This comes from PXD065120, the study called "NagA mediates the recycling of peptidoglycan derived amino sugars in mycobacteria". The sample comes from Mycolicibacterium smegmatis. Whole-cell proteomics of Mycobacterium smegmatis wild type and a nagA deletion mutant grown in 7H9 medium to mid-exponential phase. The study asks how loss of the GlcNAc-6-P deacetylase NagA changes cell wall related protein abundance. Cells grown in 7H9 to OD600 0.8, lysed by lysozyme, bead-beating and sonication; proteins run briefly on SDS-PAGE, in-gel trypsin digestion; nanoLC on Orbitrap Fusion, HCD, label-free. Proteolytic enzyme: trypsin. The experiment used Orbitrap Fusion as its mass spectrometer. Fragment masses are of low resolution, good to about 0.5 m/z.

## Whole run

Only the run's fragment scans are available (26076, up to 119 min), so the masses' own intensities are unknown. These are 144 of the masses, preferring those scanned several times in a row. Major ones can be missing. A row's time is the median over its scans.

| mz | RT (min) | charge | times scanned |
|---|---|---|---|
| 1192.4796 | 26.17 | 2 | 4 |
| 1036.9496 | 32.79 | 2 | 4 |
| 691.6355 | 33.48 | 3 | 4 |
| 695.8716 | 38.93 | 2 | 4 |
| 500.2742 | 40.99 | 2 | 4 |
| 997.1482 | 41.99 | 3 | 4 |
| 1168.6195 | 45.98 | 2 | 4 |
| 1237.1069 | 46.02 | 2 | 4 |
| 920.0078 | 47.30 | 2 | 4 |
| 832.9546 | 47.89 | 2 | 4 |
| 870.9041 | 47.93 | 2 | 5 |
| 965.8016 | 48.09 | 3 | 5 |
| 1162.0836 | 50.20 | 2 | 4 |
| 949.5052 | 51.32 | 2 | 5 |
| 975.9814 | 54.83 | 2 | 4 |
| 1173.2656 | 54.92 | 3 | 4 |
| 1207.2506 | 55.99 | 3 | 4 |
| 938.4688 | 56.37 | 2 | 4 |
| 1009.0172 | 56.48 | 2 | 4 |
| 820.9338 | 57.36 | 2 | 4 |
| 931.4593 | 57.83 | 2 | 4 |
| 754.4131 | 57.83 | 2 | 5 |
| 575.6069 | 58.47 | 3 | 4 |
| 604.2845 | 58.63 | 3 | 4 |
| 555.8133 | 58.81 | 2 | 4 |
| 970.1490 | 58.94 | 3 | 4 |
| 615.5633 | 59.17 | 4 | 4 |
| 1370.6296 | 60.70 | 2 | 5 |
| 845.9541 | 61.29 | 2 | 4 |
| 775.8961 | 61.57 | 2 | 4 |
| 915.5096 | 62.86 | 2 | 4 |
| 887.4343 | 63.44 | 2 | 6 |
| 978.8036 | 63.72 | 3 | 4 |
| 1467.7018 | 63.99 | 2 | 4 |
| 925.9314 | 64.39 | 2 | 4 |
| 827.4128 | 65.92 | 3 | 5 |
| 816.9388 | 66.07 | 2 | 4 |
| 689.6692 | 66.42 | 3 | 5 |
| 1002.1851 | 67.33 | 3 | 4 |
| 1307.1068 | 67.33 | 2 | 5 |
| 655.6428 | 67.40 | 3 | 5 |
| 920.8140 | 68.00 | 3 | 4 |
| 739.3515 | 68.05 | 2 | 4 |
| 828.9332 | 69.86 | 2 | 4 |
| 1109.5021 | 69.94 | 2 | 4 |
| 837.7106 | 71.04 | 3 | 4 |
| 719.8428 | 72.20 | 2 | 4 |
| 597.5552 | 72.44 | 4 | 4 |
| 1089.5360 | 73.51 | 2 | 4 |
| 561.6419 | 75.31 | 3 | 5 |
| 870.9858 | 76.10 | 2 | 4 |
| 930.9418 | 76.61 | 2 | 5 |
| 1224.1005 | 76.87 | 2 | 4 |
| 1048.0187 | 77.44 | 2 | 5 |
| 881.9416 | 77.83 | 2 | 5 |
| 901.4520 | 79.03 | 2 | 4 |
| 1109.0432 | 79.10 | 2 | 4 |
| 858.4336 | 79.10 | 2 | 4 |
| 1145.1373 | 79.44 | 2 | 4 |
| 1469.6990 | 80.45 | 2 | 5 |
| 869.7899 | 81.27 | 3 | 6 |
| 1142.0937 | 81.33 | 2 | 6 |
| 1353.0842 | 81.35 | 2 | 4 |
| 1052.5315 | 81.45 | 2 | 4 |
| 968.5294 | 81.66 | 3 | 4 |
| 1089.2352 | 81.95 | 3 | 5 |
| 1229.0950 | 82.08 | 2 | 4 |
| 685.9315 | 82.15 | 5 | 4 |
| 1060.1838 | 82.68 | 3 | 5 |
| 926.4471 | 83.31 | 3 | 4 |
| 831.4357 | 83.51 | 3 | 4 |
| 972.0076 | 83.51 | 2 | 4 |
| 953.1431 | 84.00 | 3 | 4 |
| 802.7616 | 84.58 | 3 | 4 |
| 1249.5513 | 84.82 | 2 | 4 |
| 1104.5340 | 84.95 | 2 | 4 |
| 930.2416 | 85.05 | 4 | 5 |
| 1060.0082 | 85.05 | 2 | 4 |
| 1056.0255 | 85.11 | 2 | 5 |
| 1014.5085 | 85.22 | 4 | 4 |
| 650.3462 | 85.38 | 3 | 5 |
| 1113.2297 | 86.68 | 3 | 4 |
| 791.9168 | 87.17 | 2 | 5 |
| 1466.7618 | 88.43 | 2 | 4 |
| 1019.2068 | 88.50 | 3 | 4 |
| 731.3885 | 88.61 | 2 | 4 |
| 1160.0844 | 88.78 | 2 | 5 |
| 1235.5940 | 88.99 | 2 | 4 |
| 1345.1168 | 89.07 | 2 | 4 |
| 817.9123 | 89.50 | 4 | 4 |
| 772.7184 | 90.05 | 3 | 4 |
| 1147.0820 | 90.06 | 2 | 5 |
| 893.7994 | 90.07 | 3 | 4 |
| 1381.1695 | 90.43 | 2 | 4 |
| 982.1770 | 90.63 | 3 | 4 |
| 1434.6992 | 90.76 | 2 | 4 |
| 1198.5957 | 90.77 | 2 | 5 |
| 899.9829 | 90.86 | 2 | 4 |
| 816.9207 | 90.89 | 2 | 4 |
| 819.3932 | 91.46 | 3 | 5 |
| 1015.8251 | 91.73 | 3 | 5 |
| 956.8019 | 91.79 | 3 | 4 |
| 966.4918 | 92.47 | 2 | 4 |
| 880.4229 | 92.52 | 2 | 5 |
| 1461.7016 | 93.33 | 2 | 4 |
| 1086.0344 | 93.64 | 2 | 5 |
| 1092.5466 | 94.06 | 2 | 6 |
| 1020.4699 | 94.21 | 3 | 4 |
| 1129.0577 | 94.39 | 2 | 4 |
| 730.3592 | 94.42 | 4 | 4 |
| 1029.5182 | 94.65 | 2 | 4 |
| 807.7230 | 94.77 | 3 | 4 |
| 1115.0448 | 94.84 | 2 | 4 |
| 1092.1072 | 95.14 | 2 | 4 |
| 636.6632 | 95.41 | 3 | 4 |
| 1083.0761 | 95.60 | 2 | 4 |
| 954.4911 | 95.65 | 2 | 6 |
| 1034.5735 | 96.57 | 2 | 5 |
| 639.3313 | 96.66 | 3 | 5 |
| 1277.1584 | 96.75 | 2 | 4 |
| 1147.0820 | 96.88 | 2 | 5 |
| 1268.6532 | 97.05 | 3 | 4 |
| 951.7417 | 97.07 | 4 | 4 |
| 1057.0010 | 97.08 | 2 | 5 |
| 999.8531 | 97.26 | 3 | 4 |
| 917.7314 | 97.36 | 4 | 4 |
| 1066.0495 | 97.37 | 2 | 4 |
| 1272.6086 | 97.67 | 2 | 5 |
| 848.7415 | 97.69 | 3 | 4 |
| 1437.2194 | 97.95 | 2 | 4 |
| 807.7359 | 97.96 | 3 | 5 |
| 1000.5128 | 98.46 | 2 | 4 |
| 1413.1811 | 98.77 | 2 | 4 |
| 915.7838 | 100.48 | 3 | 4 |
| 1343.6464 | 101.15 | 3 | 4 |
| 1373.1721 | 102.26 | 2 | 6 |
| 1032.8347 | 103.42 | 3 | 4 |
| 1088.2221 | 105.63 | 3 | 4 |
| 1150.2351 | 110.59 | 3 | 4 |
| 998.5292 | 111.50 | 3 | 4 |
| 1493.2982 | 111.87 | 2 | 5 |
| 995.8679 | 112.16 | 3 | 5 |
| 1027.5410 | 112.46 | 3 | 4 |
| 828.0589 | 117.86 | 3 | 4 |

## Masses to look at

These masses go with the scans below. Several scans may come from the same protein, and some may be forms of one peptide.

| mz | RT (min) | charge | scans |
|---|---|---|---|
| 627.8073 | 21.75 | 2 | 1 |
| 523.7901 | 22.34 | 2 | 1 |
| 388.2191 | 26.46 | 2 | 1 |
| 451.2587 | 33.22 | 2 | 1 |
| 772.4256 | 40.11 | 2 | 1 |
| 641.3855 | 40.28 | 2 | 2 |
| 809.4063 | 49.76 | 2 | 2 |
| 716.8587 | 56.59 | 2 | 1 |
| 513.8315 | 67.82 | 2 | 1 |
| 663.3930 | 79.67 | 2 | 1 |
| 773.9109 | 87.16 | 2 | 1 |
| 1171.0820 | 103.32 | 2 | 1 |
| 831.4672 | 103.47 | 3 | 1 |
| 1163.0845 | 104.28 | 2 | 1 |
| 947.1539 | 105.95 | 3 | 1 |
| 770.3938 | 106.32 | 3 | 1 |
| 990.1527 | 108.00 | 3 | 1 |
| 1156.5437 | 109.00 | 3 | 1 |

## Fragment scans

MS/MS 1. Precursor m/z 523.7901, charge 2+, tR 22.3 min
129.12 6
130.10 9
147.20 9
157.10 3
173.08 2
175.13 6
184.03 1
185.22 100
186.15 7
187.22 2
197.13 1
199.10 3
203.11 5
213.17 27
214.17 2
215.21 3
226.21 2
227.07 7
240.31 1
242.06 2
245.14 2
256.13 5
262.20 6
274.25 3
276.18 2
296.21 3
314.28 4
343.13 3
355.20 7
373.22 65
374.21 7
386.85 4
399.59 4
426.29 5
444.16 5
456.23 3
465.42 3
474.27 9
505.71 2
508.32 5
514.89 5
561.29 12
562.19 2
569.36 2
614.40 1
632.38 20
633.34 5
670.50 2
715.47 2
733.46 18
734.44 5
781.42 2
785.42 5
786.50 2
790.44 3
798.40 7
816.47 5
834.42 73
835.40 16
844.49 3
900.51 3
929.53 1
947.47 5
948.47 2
Assignments: y1+ +K (147.20) | y2+ +E (276.18) | y3+ +P (373.22) | y4+ +T (474.27) | y5+ +S (561.29) | y6+ +A (632.38) | y7+ +T (733.46) | y8+ +T (834.42) | y9+ +I (947.47) | b2+ +VI (213.17) | b3+ +T (314.28) | b9+ (900.51) | y1-H2O+ (129.12) | y1-NH3+ (130.10) | y3-H2O+ (355.20) | y4-H2O+ (456.23) | y8-H2O+ (816.47) | y9-H2O+ (929.53) | b3-H2O+ (296.21) | a2+ (185.22) | p-H2O++ (514.89) | y3+ iso1 (374.21) | y5+ iso1 (562.19) | y6+ iso1 (633.34) | y7+ iso1 (734.44) | y8+ iso1 (835.40) | y9+ iso1 (948.47)
Candidate sequences: {"VITTASTPEK": 0.99}
From: Quinone reductase qor (NADPH:quinone reductase) (Zeta-crystallin protein) (MSMEI_3027, I7G8G0)

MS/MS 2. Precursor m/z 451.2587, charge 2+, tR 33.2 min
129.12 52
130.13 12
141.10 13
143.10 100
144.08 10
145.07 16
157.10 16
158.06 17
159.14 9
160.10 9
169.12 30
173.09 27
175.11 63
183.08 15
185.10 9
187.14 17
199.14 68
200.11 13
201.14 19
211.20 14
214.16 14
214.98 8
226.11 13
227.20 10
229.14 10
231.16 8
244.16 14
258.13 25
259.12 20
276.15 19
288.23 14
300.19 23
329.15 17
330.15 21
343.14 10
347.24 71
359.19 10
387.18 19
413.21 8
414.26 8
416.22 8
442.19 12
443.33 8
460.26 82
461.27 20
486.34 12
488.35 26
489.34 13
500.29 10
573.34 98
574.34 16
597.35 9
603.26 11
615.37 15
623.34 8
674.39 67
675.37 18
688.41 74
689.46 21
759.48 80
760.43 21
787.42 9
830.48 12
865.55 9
Assignments: y1+ +R (175.11) | y2+ +T (276.15) | y3+ +A (347.24) | y4+ +I (460.26) | y5+ +L (573.34) | y6+ +D (688.41) | y7+ +A (759.48) | y8+ +A (830.48) | y8++ (416.22) | b2+ +AA (143.10) | b3+ +A (214.16) | b4+ +D (329.15) | b5+ +L (442.19) | y1-H2O+ (157.10) | y1-NH3+ (158.06) | y2-H2O+ (258.13) | y3-NH3+ (330.15) | y4+ iso1 (461.27) | y5+ iso1 (574.34) | y6+ iso1 (689.46) | y7+ iso1 (760.43)
Candidate sequences: {"AAADLIATR": 0.99}
From: 3-hydroxyisobutyryl-CoA hydrolase (echA9, I7GDU3)

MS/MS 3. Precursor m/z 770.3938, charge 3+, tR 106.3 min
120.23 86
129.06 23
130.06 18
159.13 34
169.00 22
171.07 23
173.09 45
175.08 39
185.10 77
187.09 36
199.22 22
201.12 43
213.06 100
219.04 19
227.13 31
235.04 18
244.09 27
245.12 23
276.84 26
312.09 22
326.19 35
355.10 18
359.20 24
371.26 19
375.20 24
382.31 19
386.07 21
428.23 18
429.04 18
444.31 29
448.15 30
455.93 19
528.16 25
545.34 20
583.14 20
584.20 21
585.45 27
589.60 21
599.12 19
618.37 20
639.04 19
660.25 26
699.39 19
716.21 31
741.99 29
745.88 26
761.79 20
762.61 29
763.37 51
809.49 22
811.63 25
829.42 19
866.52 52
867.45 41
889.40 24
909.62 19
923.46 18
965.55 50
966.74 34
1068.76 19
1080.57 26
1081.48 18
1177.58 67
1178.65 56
Assignments: y1+ +R (175.08) | y3+ +LS (375.20) | y5++ +YL (326.19) | y7+ +GT (809.49) | y8+ +G (866.52) | y9+ +V (965.55) | y10+ +D (1080.57) | y11+ +P (1177.58) | y11++ (589.60) | y12++ +V (639.04) | b7+ (716.21) | b8+ +I (829.42) | y2-H2O+ (244.09) | b15-H2O++ (741.99) | immonium F (120.23) | y9+ iso1 (966.74) | y10+ iso1 (1081.48) | y11+ iso1 (1178.65)
Candidate sequences: {"MAMPEVGIGFVPDVGGTYLLSR": 0.99}
From: 3-hydroxyisobutyryl-CoA hydrolase (echA9, I7GDU3)

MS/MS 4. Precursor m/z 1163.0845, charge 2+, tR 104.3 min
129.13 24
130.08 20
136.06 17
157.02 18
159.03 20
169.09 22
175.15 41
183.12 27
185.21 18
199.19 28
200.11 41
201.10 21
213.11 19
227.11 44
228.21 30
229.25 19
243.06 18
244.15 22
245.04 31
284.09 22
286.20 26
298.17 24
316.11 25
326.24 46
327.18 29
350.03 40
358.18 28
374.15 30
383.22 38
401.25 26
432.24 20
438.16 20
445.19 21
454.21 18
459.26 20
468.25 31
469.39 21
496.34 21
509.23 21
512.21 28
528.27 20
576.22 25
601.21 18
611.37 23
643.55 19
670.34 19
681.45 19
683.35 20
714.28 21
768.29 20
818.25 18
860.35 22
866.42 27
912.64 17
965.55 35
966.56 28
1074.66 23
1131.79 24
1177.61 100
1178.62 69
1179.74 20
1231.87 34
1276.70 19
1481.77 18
Assignments: y1+ +R (175.15) | y8+ (866.42) | y9+ +V (965.55) | y11+ +PD (1177.61) | y12+ +V (1276.70) | b3+ +M[+15.9949]AM (350.03) | b5+ +PE (576.22) | y1-H2O+ (157.02) | y2-H2O+ (244.15) | y3-NH3+ (358.18) | b7-H2O+ (714.28) | immonium Y (136.06) | y11+ iso1 (1178.62)
Candidate sequences: {"M[+15.9949]AMPEVGIGFVPDVGGTYLLSR": 0.45, "MAM[+15.9949]PEVGIGFVPDVGGTYLLSR": 0.40}
The peaks do not settle the modification site.
From: 3-hydroxyisobutyryl-CoA hydrolase (echA9, I7GDU3)

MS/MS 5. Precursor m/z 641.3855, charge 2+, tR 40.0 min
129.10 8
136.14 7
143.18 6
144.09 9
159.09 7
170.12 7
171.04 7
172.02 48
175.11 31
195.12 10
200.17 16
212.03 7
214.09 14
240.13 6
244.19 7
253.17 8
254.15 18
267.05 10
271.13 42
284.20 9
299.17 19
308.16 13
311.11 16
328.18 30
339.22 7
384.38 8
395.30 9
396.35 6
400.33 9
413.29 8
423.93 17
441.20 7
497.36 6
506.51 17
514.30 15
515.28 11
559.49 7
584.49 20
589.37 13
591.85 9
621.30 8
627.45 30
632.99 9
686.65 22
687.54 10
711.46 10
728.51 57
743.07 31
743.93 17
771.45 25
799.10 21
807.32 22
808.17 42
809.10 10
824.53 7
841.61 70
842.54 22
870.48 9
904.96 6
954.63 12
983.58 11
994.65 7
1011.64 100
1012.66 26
Assignments: y2+ +PK (244.19) | y3+ +R (400.33) | y4+ +N (514.30) | y5+ +L (627.45) | y6+ +T (728.51) | y7+ +L (841.61) | y8+ +I (954.63) | y9+ +G (1011.64) | y9++ (506.51) | y11++ +GV (584.49) | b2+ +NG (172.02) | b3+ +V (271.13) | b4+ +G (328.18) | b5+ +I (441.20) | y1-H2O+ (129.10) | y6-NH3+ (711.46) | y7-NH3+ (824.53) | y9-NH3+ (994.65) | b3-H2O+ (253.17) | b3-NH3+ (254.15) | b4-NH3+ (311.11) | a2+ (144.09) | a5+ (413.29) | y7+ iso1 (842.54) | y9+ iso1 (1012.66)
Candidate sequences: {"NGVGILTLNRPK": 0.99}
From: 3-hydroxyisobutyryl-CoA hydrolase (echA9, I7GDU3)

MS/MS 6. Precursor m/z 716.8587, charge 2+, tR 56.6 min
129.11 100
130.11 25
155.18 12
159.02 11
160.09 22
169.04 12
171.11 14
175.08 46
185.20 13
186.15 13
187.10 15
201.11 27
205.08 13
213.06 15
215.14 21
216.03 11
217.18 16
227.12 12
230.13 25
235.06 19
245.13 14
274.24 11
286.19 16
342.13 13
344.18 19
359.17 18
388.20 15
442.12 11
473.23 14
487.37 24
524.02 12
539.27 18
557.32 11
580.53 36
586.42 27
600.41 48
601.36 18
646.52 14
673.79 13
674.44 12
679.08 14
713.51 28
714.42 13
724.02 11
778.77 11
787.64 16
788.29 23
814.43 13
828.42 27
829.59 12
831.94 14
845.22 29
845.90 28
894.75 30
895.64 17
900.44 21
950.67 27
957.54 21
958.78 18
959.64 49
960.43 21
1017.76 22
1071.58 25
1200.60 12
Assignments: y1+ +R (175.08) | y2+ +V (274.24) | y3+ +N (388.20) | y4+ +V (487.37) | y5+ +L (600.41) | y6+ +I (713.51) | y7+ +D (828.42) | y8+ +E (957.54) | y9+ +N (1071.58) | y10+ +E (1200.60) | b2-H2O+ (215.14) | b3-H2O+ (344.18) | a2+ (205.08) | y5+ iso1 (601.36) | y6+ iso1 (714.42) | y7+ iso1 (829.59)
Candidate sequences: {"MTENEDILVNVR": 0.99}
From: 3-hydroxyisobutyryl-CoA hydrolase (echA9, I7GDU3)

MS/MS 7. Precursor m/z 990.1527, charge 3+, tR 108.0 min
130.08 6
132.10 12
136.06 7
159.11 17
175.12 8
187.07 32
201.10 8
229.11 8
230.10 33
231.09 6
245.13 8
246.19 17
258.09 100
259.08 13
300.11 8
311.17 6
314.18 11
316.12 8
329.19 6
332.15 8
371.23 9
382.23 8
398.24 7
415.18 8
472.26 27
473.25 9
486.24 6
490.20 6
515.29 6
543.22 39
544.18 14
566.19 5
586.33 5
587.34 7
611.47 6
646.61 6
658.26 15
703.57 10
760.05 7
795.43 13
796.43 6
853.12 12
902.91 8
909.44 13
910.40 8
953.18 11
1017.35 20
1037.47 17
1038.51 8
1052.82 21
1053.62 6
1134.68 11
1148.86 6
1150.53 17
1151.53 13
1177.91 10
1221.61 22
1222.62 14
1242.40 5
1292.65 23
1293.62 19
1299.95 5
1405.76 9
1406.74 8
Assignments: y1+ +R (175.12) | y2+ +A (246.19) | y4+ +PE (472.26) | y5+ +A (543.22) | y6+ +D (658.26) | y7+ +H (795.43) | y7++ (398.24) | y8+ +N (909.44) | y9+ +Q (1037.47) | y10+ +L (1150.53) | y11+ +A (1221.61) | y11++ (611.47) | y12+ +A (1292.65) | y13+ +L (1405.76) | y13++ (703.57) | y14++ +I (760.05) | y16++ +AD (853.12) | y17++ +V (902.91) | y18++ +T (953.18) | y20++ +GA (1017.35) | y21++ +A (1052.82) | y23++ +SY (1177.91) | y24++ +E (1242.40) | y25++ +D (1299.95) | b2+ +AW (258.09) | b3+ +I (371.23) | b4+ +D (486.24) | y2-NH3+ (229.11) | a2+ (230.10) | a5+ (587.34) | immonium Y (136.06) | immonium W (159.11) | y4+ iso1 (473.25) | y5+ iso1 (544.18) | y7+ iso1 (796.43) | y8+ iso1 (910.40) | y9+ iso1 (1038.51) | y10+ iso1 (1151.53) | y11+ iso1 (1222.62) | y12+ iso1 (1293.62) | y13+ iso1 (1406.74)
Candidate sequences: {"AWIDESYAGATVADILAALQNHDAPEAR": 0.99}
From: 3-hydroxyisobutyryl-CoA hydrolase (echA9, I7GDU3)

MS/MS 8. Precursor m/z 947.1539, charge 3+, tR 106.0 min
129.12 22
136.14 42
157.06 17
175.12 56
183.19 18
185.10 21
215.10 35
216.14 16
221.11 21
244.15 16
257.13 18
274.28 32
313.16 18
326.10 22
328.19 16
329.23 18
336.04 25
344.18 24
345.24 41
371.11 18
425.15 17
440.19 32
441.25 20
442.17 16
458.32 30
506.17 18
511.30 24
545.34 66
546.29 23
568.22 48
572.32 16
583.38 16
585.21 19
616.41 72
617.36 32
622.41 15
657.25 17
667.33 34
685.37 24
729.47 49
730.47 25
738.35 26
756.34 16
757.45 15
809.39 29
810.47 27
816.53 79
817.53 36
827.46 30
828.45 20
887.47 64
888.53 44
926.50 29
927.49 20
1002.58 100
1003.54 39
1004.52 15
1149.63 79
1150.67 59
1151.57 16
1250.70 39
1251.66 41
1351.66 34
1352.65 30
Assignments: y1+ +R (175.12) | y2+ +V (274.28) | y3+ +A (345.24) | y4+ +L (458.32) | y5+ +S (545.34) | y6+ +A (616.41) | y7+ +L (729.47) | y8+ +S (816.53) | y9+ +A (887.47) | y10+ +D (1002.58) | y11+ +F (1149.63) | y12+ +T (1250.70) | y13+ +T (1351.66) | b3+ +ELT (344.18) | b8+ (685.37) | b9+ +A (756.34) | b10+ +A (827.46) | b11+ +V (926.50) | y1-H2O+ (157.06) | y2-NH3+ (257.13) | y3-NH3+ (328.19) | b3-H2O+ (326.10) | b5-H2O+ (440.19) | b6-H2O+ (511.30) | b8-H2O+ (667.33) | b9-H2O+ (738.35) | b10-H2O+ (809.39) | a2+ (215.10) | immonium Y (136.14) | y5+ iso1 (546.29) | y6+ iso1 (617.36) | y7+ iso1 (730.47) | y8+ iso1 (817.53) | b10+ iso1 (828.45) | y9+ iso1 (888.53) | b11+ iso1 (927.49) | y10+ iso1 (1003.54) | y11+ iso1 (1150.67) | y13+ iso1 (1352.65)
Candidate sequences: {"ELTGGAGVAAVYDGVGATTFDASLASLAVR": 0.99}
From: Quinone reductase qor (NADPH:quinone reductase) (Zeta-crystallin protein) (MSMEI_3027, I7G8G0)

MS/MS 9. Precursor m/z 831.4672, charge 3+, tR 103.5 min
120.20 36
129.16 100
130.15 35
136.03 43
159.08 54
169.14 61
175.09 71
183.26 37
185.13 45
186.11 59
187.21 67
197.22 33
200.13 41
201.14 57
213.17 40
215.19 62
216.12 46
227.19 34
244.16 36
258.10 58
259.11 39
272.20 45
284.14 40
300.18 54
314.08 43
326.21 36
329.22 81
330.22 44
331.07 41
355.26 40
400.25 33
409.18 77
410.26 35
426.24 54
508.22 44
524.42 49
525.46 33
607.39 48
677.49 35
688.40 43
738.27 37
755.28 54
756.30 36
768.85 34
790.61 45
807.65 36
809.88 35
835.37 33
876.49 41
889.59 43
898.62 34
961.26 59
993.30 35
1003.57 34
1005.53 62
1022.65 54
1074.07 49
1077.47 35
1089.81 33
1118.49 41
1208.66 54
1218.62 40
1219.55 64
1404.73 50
Assignments: y1+ +R (175.09) | y4+ +GYL (508.22) | y5+ +V (607.39) | y9+ (1022.65) | y11+ +SV (1208.66) | y13+ +PV (1404.73) | b2+ +VD (215.19) | b4+ +HG (409.18) | b9+ (876.49) | b20++ (993.30) | immonium Y (136.03)
Candidate sequences: {"VDHGPVTIGLVPVSVTNTVVGYLR": 0.90}
From: DEAD/DEAH box helicase (MSMEI_6002, I7GG60)

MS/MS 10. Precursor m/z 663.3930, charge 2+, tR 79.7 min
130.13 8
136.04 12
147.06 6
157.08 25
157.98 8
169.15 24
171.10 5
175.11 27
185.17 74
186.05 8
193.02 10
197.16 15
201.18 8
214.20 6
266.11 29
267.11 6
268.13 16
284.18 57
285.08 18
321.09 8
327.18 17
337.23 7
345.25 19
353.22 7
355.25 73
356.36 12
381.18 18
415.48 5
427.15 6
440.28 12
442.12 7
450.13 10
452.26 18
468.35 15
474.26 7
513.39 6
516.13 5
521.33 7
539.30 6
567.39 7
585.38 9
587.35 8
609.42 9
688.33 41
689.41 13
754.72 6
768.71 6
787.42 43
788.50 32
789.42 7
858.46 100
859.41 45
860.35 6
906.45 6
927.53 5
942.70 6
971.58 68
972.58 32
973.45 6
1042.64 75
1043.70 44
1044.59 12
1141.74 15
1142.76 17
Assignments: y1+ +R (175.11) | y3+ +AV (345.25) | y4+ +E (474.26) | y5+ +L (587.35) | y6+ +T (688.33) | y7+ +V (787.42) | y8+ +A (858.46) | y9+ +L (971.58) | y10+ +A (1042.64) | y11+ +V (1141.74) | b2+ +SP (185.17) | b3+ +V (284.18) | b4+ +A (355.25) | b5+ +L (468.35) | b6+ +A (539.30) | b3-H2O+ (266.11) | b4-H2O+ (337.23) | b6-H2O+ (521.33) | a4+ (327.18) | a5+ (440.28) | a2+ or y1-H2O+ (157.08) | b4+ iso1 (356.36) | y6+ iso1 (689.41) | y8+ iso1 (859.41) | y9+ iso1 (972.58) | y10+ iso1 (1043.70)
Candidate sequences: {"SPVALAVTLEAVR": 0.99}
From: 3-hydroxyisobutyryl-CoA hydrolase (echA9, I7GDU3)

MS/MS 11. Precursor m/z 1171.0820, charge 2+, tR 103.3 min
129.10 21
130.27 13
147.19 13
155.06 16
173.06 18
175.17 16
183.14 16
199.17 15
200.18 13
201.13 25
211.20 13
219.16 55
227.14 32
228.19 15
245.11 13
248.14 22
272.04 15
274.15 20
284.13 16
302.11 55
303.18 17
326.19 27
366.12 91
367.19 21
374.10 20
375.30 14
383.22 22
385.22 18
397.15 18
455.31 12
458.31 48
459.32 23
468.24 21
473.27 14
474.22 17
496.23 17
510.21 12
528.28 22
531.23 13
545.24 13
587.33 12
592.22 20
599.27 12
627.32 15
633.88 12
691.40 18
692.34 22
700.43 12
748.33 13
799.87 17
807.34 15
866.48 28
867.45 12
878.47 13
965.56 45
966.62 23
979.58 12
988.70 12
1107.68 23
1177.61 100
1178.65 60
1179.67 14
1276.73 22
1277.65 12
Relative to scan 3, the neutral mass is about 31.99 Da heavier. The peaks in common include that scan's y1+, y8+, y9+ and y11+. Moved by the same mass: that scan's b7+ to 748.33.
Assignments: y1+ +R (175.17) | y8+ (866.48) | y9+ +V (965.56) | y11+ +PD (1177.61) | y12+ +V (1276.73) | y19++ (988.70) | b2+ +M[+15.9949]A (219.16) | b3+ +M[+15.9949] (366.12) | b5+ +PE (592.22) | b6+ +V (691.40) | b7+ +G (748.33) | y2-NH3+ (245.11) | b2-H2O+ (201.13) | b3+ iso1 (367.19) | y8+ iso1 (867.45) | y9+ iso1 (966.62) | y11+ iso1 (1178.65) | y12+ iso1 (1277.65)
Candidate sequences: {"M[+15.9949]AM[+15.9949]PEVGIGFVPDVGGTYLLSR": 0.99}
From: 3-hydroxyisobutyryl-CoA hydrolase (echA9, I7GDU3)

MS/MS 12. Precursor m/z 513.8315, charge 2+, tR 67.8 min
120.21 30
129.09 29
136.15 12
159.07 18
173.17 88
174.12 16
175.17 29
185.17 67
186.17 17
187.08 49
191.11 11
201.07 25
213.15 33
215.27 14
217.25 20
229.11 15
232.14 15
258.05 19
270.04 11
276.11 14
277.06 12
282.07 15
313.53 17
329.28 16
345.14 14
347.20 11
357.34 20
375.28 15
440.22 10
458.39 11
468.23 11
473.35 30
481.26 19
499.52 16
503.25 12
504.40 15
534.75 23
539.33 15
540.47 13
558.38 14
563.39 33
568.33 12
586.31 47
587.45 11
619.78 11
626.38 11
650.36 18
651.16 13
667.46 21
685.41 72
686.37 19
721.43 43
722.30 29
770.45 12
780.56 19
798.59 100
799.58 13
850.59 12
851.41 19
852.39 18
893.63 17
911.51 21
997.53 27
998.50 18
Assignments: y2+ +IP (229.11) | b3+ +KTV (329.28) | b5+ +GS (473.35) | b6+ +I (586.31) | b7+ +V (685.41) | b8+ +L (798.59) | b9+ +I (911.51) | b2-NH3+ (213.15) | b6-H2O+ (568.33) | b7-H2O+ (667.46) | b8-H2O+ (780.56) | b9-H2O+ (893.63) | b6+ iso1 (587.45) | b7+ iso1 (686.37) | b8+ iso1 (799.58)
Candidate sequences: {"KTVGSIVLIP": 0.99}
From: Quinone reductase qor (NADPH:quinone reductase) (Zeta-crystallin protein) (MSMEI_3027, I7G8G0)

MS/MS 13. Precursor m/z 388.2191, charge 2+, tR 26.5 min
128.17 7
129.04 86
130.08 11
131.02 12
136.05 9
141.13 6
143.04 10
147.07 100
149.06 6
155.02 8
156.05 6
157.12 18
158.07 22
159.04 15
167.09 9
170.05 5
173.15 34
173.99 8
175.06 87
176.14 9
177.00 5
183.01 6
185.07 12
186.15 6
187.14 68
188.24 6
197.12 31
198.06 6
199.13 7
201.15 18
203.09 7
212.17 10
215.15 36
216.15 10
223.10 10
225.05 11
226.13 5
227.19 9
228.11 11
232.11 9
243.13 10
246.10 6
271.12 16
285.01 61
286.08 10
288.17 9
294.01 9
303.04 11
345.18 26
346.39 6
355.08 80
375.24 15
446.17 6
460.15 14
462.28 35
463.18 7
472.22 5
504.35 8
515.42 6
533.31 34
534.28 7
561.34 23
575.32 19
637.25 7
Assignments: y1+ +R (175.06) | y2+ +L (288.17) | y3+ +S (375.24) | y4+ +S (462.28) | y5+ +A (533.31) | b2+ +EL (243.13) | y1-H2O+ (157.12) | y1-NH3+ (158.07) | y5-H2O+ (515.42) | b2-H2O+ (225.05) | a2+ (215.15) | y4+ iso1 (463.18) | y5+ iso1 (534.28)
Candidate sequences: {"ELASSLR": 0.80, "anything else": 0.20}

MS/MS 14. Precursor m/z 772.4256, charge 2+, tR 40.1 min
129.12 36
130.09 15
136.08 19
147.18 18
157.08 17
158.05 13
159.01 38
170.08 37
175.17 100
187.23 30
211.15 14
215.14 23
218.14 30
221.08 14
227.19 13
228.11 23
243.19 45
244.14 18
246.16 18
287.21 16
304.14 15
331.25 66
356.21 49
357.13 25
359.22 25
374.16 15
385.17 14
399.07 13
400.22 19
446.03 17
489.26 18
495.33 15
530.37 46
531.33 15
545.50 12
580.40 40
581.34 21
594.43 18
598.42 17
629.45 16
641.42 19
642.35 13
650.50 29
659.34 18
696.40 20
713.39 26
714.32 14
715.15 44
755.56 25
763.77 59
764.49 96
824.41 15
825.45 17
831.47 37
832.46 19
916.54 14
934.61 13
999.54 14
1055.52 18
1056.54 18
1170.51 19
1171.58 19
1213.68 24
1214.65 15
Assignments: y1+ +R (175.17) | y3+ +AL (359.22) | y7+ (831.47) | y9++ +LD (530.37) | y10++ +K (594.43) | b2+ +RA (228.11) | b3+ +E (357.13) | b5+ +KL (598.42) | b6+ +D (713.39) | y1-H2O+ (157.08) | b2-NH3+ (211.15) | b5-H2O+ (580.40) | b6-NH3+ (696.40) | a1+ (129.12) | p-H2O++ (763.77) | b6+ iso1 (714.32) | y7+ iso1 (832.46)
Candidate sequences: {"RAEKLDTLEEALR": 0.99}
From: 3-hydroxyisobutyryl-CoA hydrolase (echA9, I7GDU3)

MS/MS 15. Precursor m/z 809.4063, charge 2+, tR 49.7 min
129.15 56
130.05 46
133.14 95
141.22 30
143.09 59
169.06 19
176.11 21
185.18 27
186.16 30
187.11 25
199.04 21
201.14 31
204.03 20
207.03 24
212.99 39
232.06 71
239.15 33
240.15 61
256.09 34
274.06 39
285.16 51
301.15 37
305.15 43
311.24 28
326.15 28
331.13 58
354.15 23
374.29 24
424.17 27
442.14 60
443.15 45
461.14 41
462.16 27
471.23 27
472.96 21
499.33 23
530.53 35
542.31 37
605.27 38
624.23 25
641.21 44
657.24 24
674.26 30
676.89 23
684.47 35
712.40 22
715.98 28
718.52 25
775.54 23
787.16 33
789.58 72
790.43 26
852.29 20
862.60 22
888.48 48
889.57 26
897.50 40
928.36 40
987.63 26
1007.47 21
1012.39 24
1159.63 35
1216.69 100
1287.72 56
Assignments: y3+ +SAK (305.15) | y4+ +H (442.14) | y5+ +Y (605.27) | y6+ +L (718.52) | y7+ +A (789.58) | y8+ +V (888.48) | y9+ +V (987.63) | y11+ +GD (1159.63) | y12+ +G (1216.69) | y13+ +A (1287.72) | b3+ +GLC[+57.0215] (331.13) | y1-H2O+ (129.15) | y4-H2O+ (424.17) | a2+ (143.09) | y7+ iso1 (790.43) | y8+ iso1 (889.57)
Candidate sequences: {"GLC[+57.0215]AGGDVVALYHSAK": 0.99}
From: 3-hydroxyisobutyryl-CoA hydrolase (echA9, I7GDU3)

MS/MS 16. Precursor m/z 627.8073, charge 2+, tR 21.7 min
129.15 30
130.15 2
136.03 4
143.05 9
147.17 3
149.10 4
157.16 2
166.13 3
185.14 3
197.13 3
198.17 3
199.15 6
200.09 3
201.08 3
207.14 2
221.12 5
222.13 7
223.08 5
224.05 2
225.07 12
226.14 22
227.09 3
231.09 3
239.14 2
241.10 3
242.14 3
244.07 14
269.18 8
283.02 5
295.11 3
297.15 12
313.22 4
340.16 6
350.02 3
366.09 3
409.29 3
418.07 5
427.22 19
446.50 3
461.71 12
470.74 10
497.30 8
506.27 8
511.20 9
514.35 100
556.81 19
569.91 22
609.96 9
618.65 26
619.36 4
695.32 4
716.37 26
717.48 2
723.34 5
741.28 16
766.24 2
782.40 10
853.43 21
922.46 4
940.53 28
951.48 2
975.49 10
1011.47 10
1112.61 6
Assignments: y4+ (514.35) | y6+ +SD (716.37) | y7+ +H (853.43) | y7++ (427.22) | y8+ +S (940.53) | y8++ (470.74) | y9+ +A (1011.47) | y9++ (506.27) | y10+ +T (1112.61) | y10++ (556.81) | b2+ +AA (143.05) | b3+ +T (244.07) | b8+ (741.28) | b10+ +PL (951.48) | y1-H2O+ (157.16) | y8-H2O+ (922.46) | y8-H2O++ (461.71) | b3-H2O+ (226.14) | b4-H2O+ (297.15) | b8-H2O+ (723.34) | y4-NH3+ or y9-H2O++ (497.30) | p-H2O++ (618.65) | y6+ iso1 (717.48)
Candidate sequences: {"AATASHSDPLER": 0.99}
From: Transcriptional regulator, TetR family (MSMEI_4723, I7G658)

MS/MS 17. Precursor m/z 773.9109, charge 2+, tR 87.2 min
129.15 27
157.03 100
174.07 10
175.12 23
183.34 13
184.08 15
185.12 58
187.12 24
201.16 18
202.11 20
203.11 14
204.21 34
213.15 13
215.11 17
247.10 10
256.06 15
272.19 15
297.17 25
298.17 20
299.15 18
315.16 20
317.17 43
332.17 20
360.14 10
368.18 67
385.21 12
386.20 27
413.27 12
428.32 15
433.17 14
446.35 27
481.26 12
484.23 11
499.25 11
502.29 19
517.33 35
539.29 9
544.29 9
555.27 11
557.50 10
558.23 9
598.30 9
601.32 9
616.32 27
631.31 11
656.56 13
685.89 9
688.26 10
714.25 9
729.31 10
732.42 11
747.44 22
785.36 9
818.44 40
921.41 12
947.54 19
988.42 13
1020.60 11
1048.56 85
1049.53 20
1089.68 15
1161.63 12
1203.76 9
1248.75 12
Assignments: y2+ +GK (204.21) | y3+ +I (317.17) | y4+ +E (446.35) | y5+ +A (517.33) | y6+ +V (616.32) | y7+ +M (747.44) | y8+ +A (818.44) | y9+ +E (947.54) | y10+ +T (1048.56) | y11+ +L (1161.63) | y12+ +S (1248.75) | b2+ +AI (185.12) | b3+ +N (299.15) | b4+ +S (386.20) | b5+ +L (499.25) | y1-H2O+ (129.15) | y2-NH3+ (187.12) | b4-H2O+ (368.18) | b5-H2O+ (481.26) | a2+ (157.03) | y10+ iso1 (1049.53)
Candidate sequences: {"AINSLTEAMVAEIGK": 0.99}
From: 3-hydroxyisobutyryl-CoA hydrolase (echA9, I7GDU3)

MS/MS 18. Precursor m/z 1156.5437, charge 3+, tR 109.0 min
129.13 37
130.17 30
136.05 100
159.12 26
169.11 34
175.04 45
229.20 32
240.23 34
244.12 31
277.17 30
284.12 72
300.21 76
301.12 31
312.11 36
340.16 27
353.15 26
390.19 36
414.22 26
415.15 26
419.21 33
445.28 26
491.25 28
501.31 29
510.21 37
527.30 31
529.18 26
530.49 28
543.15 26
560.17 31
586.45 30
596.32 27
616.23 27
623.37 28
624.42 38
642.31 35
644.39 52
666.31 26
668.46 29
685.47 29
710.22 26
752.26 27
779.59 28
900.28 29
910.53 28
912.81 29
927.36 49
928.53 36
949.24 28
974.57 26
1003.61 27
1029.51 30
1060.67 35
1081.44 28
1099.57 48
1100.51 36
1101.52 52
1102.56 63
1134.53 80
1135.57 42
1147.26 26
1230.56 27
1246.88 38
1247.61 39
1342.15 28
Assignments: y3+ +KEN (390.19) | y5+ +FE (666.31) | y9+ (1134.53) | y16++ (949.24) | b5+ (529.18) | b6+ +I (642.31) | b9+ +ADV (927.36) | b3-H2O+ (353.15) | a4+ (414.22) | y4-H2O+ or a5+ (501.31) | immonium Y (136.05) | immonium W (159.12) | b9+ iso1 (928.53) | y9+ iso1 (1135.57)
Candidate sequences: {"WSPASIADVTQADIDAYFVPADPELEFEKEN": 0.90}
From: 3-hydroxyisobutyryl-CoA hydrolase (echA9, I7GDU3)

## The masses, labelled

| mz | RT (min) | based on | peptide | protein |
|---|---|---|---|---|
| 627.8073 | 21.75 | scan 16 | AATASHSDPLER | Transcriptional regulator, TetR family (I7G658) |
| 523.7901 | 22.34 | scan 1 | VITTASTPEK | Quinone reductase qor (NADPH:quinone reductase) (Zeta-crystallin protein) (I7G8G0) |
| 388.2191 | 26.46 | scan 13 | ELASSLR (uncertain) | - |
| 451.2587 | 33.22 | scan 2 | AAADLIATR | echA9 |
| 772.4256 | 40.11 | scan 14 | RAEKLDTLEEALR | echA9 |
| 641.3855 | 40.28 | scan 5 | NGVGILTLNRPK | echA9 |
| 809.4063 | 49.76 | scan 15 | GLC[+57.0215]AGGDVVALYHSAK | echA9 |
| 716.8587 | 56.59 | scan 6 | MTENEDILVNVR | echA9 |
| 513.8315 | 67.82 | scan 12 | KTVGSIVLIP | Quinone reductase qor (NADPH:quinone reductase) (Zeta-crystallin protein) (I7G8G0) |
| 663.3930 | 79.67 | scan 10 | SPVALAVTLEAVR | echA9 |
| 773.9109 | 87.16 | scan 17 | AINSLTEAMVAEIGK | echA9 |
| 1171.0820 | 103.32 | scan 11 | M[+15.9949]AM[+15.9949]PEVGIGFVPDVGGTYLLSR | echA9 |
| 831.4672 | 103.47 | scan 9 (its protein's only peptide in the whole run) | VDHGPVTIGLVPVSVTNTVVGYLR | DEAD/DEAH box helicase (I7GG60) (rests on one peptide) |
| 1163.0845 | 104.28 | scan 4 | M[+15.9949]AMPEVGIGFVPDVGGTYLLSR (site uncertain) | echA9 |
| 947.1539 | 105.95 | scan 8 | ELTGGAGVAAVYDGVGATTFDASLASLAVR | Quinone reductase qor (NADPH:quinone reductase) (Zeta-crystallin protein) (I7G8G0) |
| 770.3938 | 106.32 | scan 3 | MAMPEVGIGFVPDVGGTYLLSR | echA9 |
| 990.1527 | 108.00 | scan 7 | AWIDESYAGATVADILAALQNHDAPEAR | echA9 |
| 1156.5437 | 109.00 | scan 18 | WSPASIADVTQADIDAYFVPADPELEFEKEN | echA9 |

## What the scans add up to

- Scans 1, 8 and 12: 3 peptides of Quinone reductase qor (NADPH:quinone reductase) (Zeta-crystallin protein) (MSMEI_3027, I7G8G0). These scans cover residues 165-174, 204-233 and 317-326 of its 326 residues.
- Scans 2, 3, 4, 5, 6, 7, 10, 11, 14, 15, 17 and 18: 10 peptides of 3-hydroxyisobutyryl-CoA hydrolase (echA9, I7GDU3). These scans cover residues 1-39, 62-77, 134-155, 224-286 and 318-348 of its 348 residues.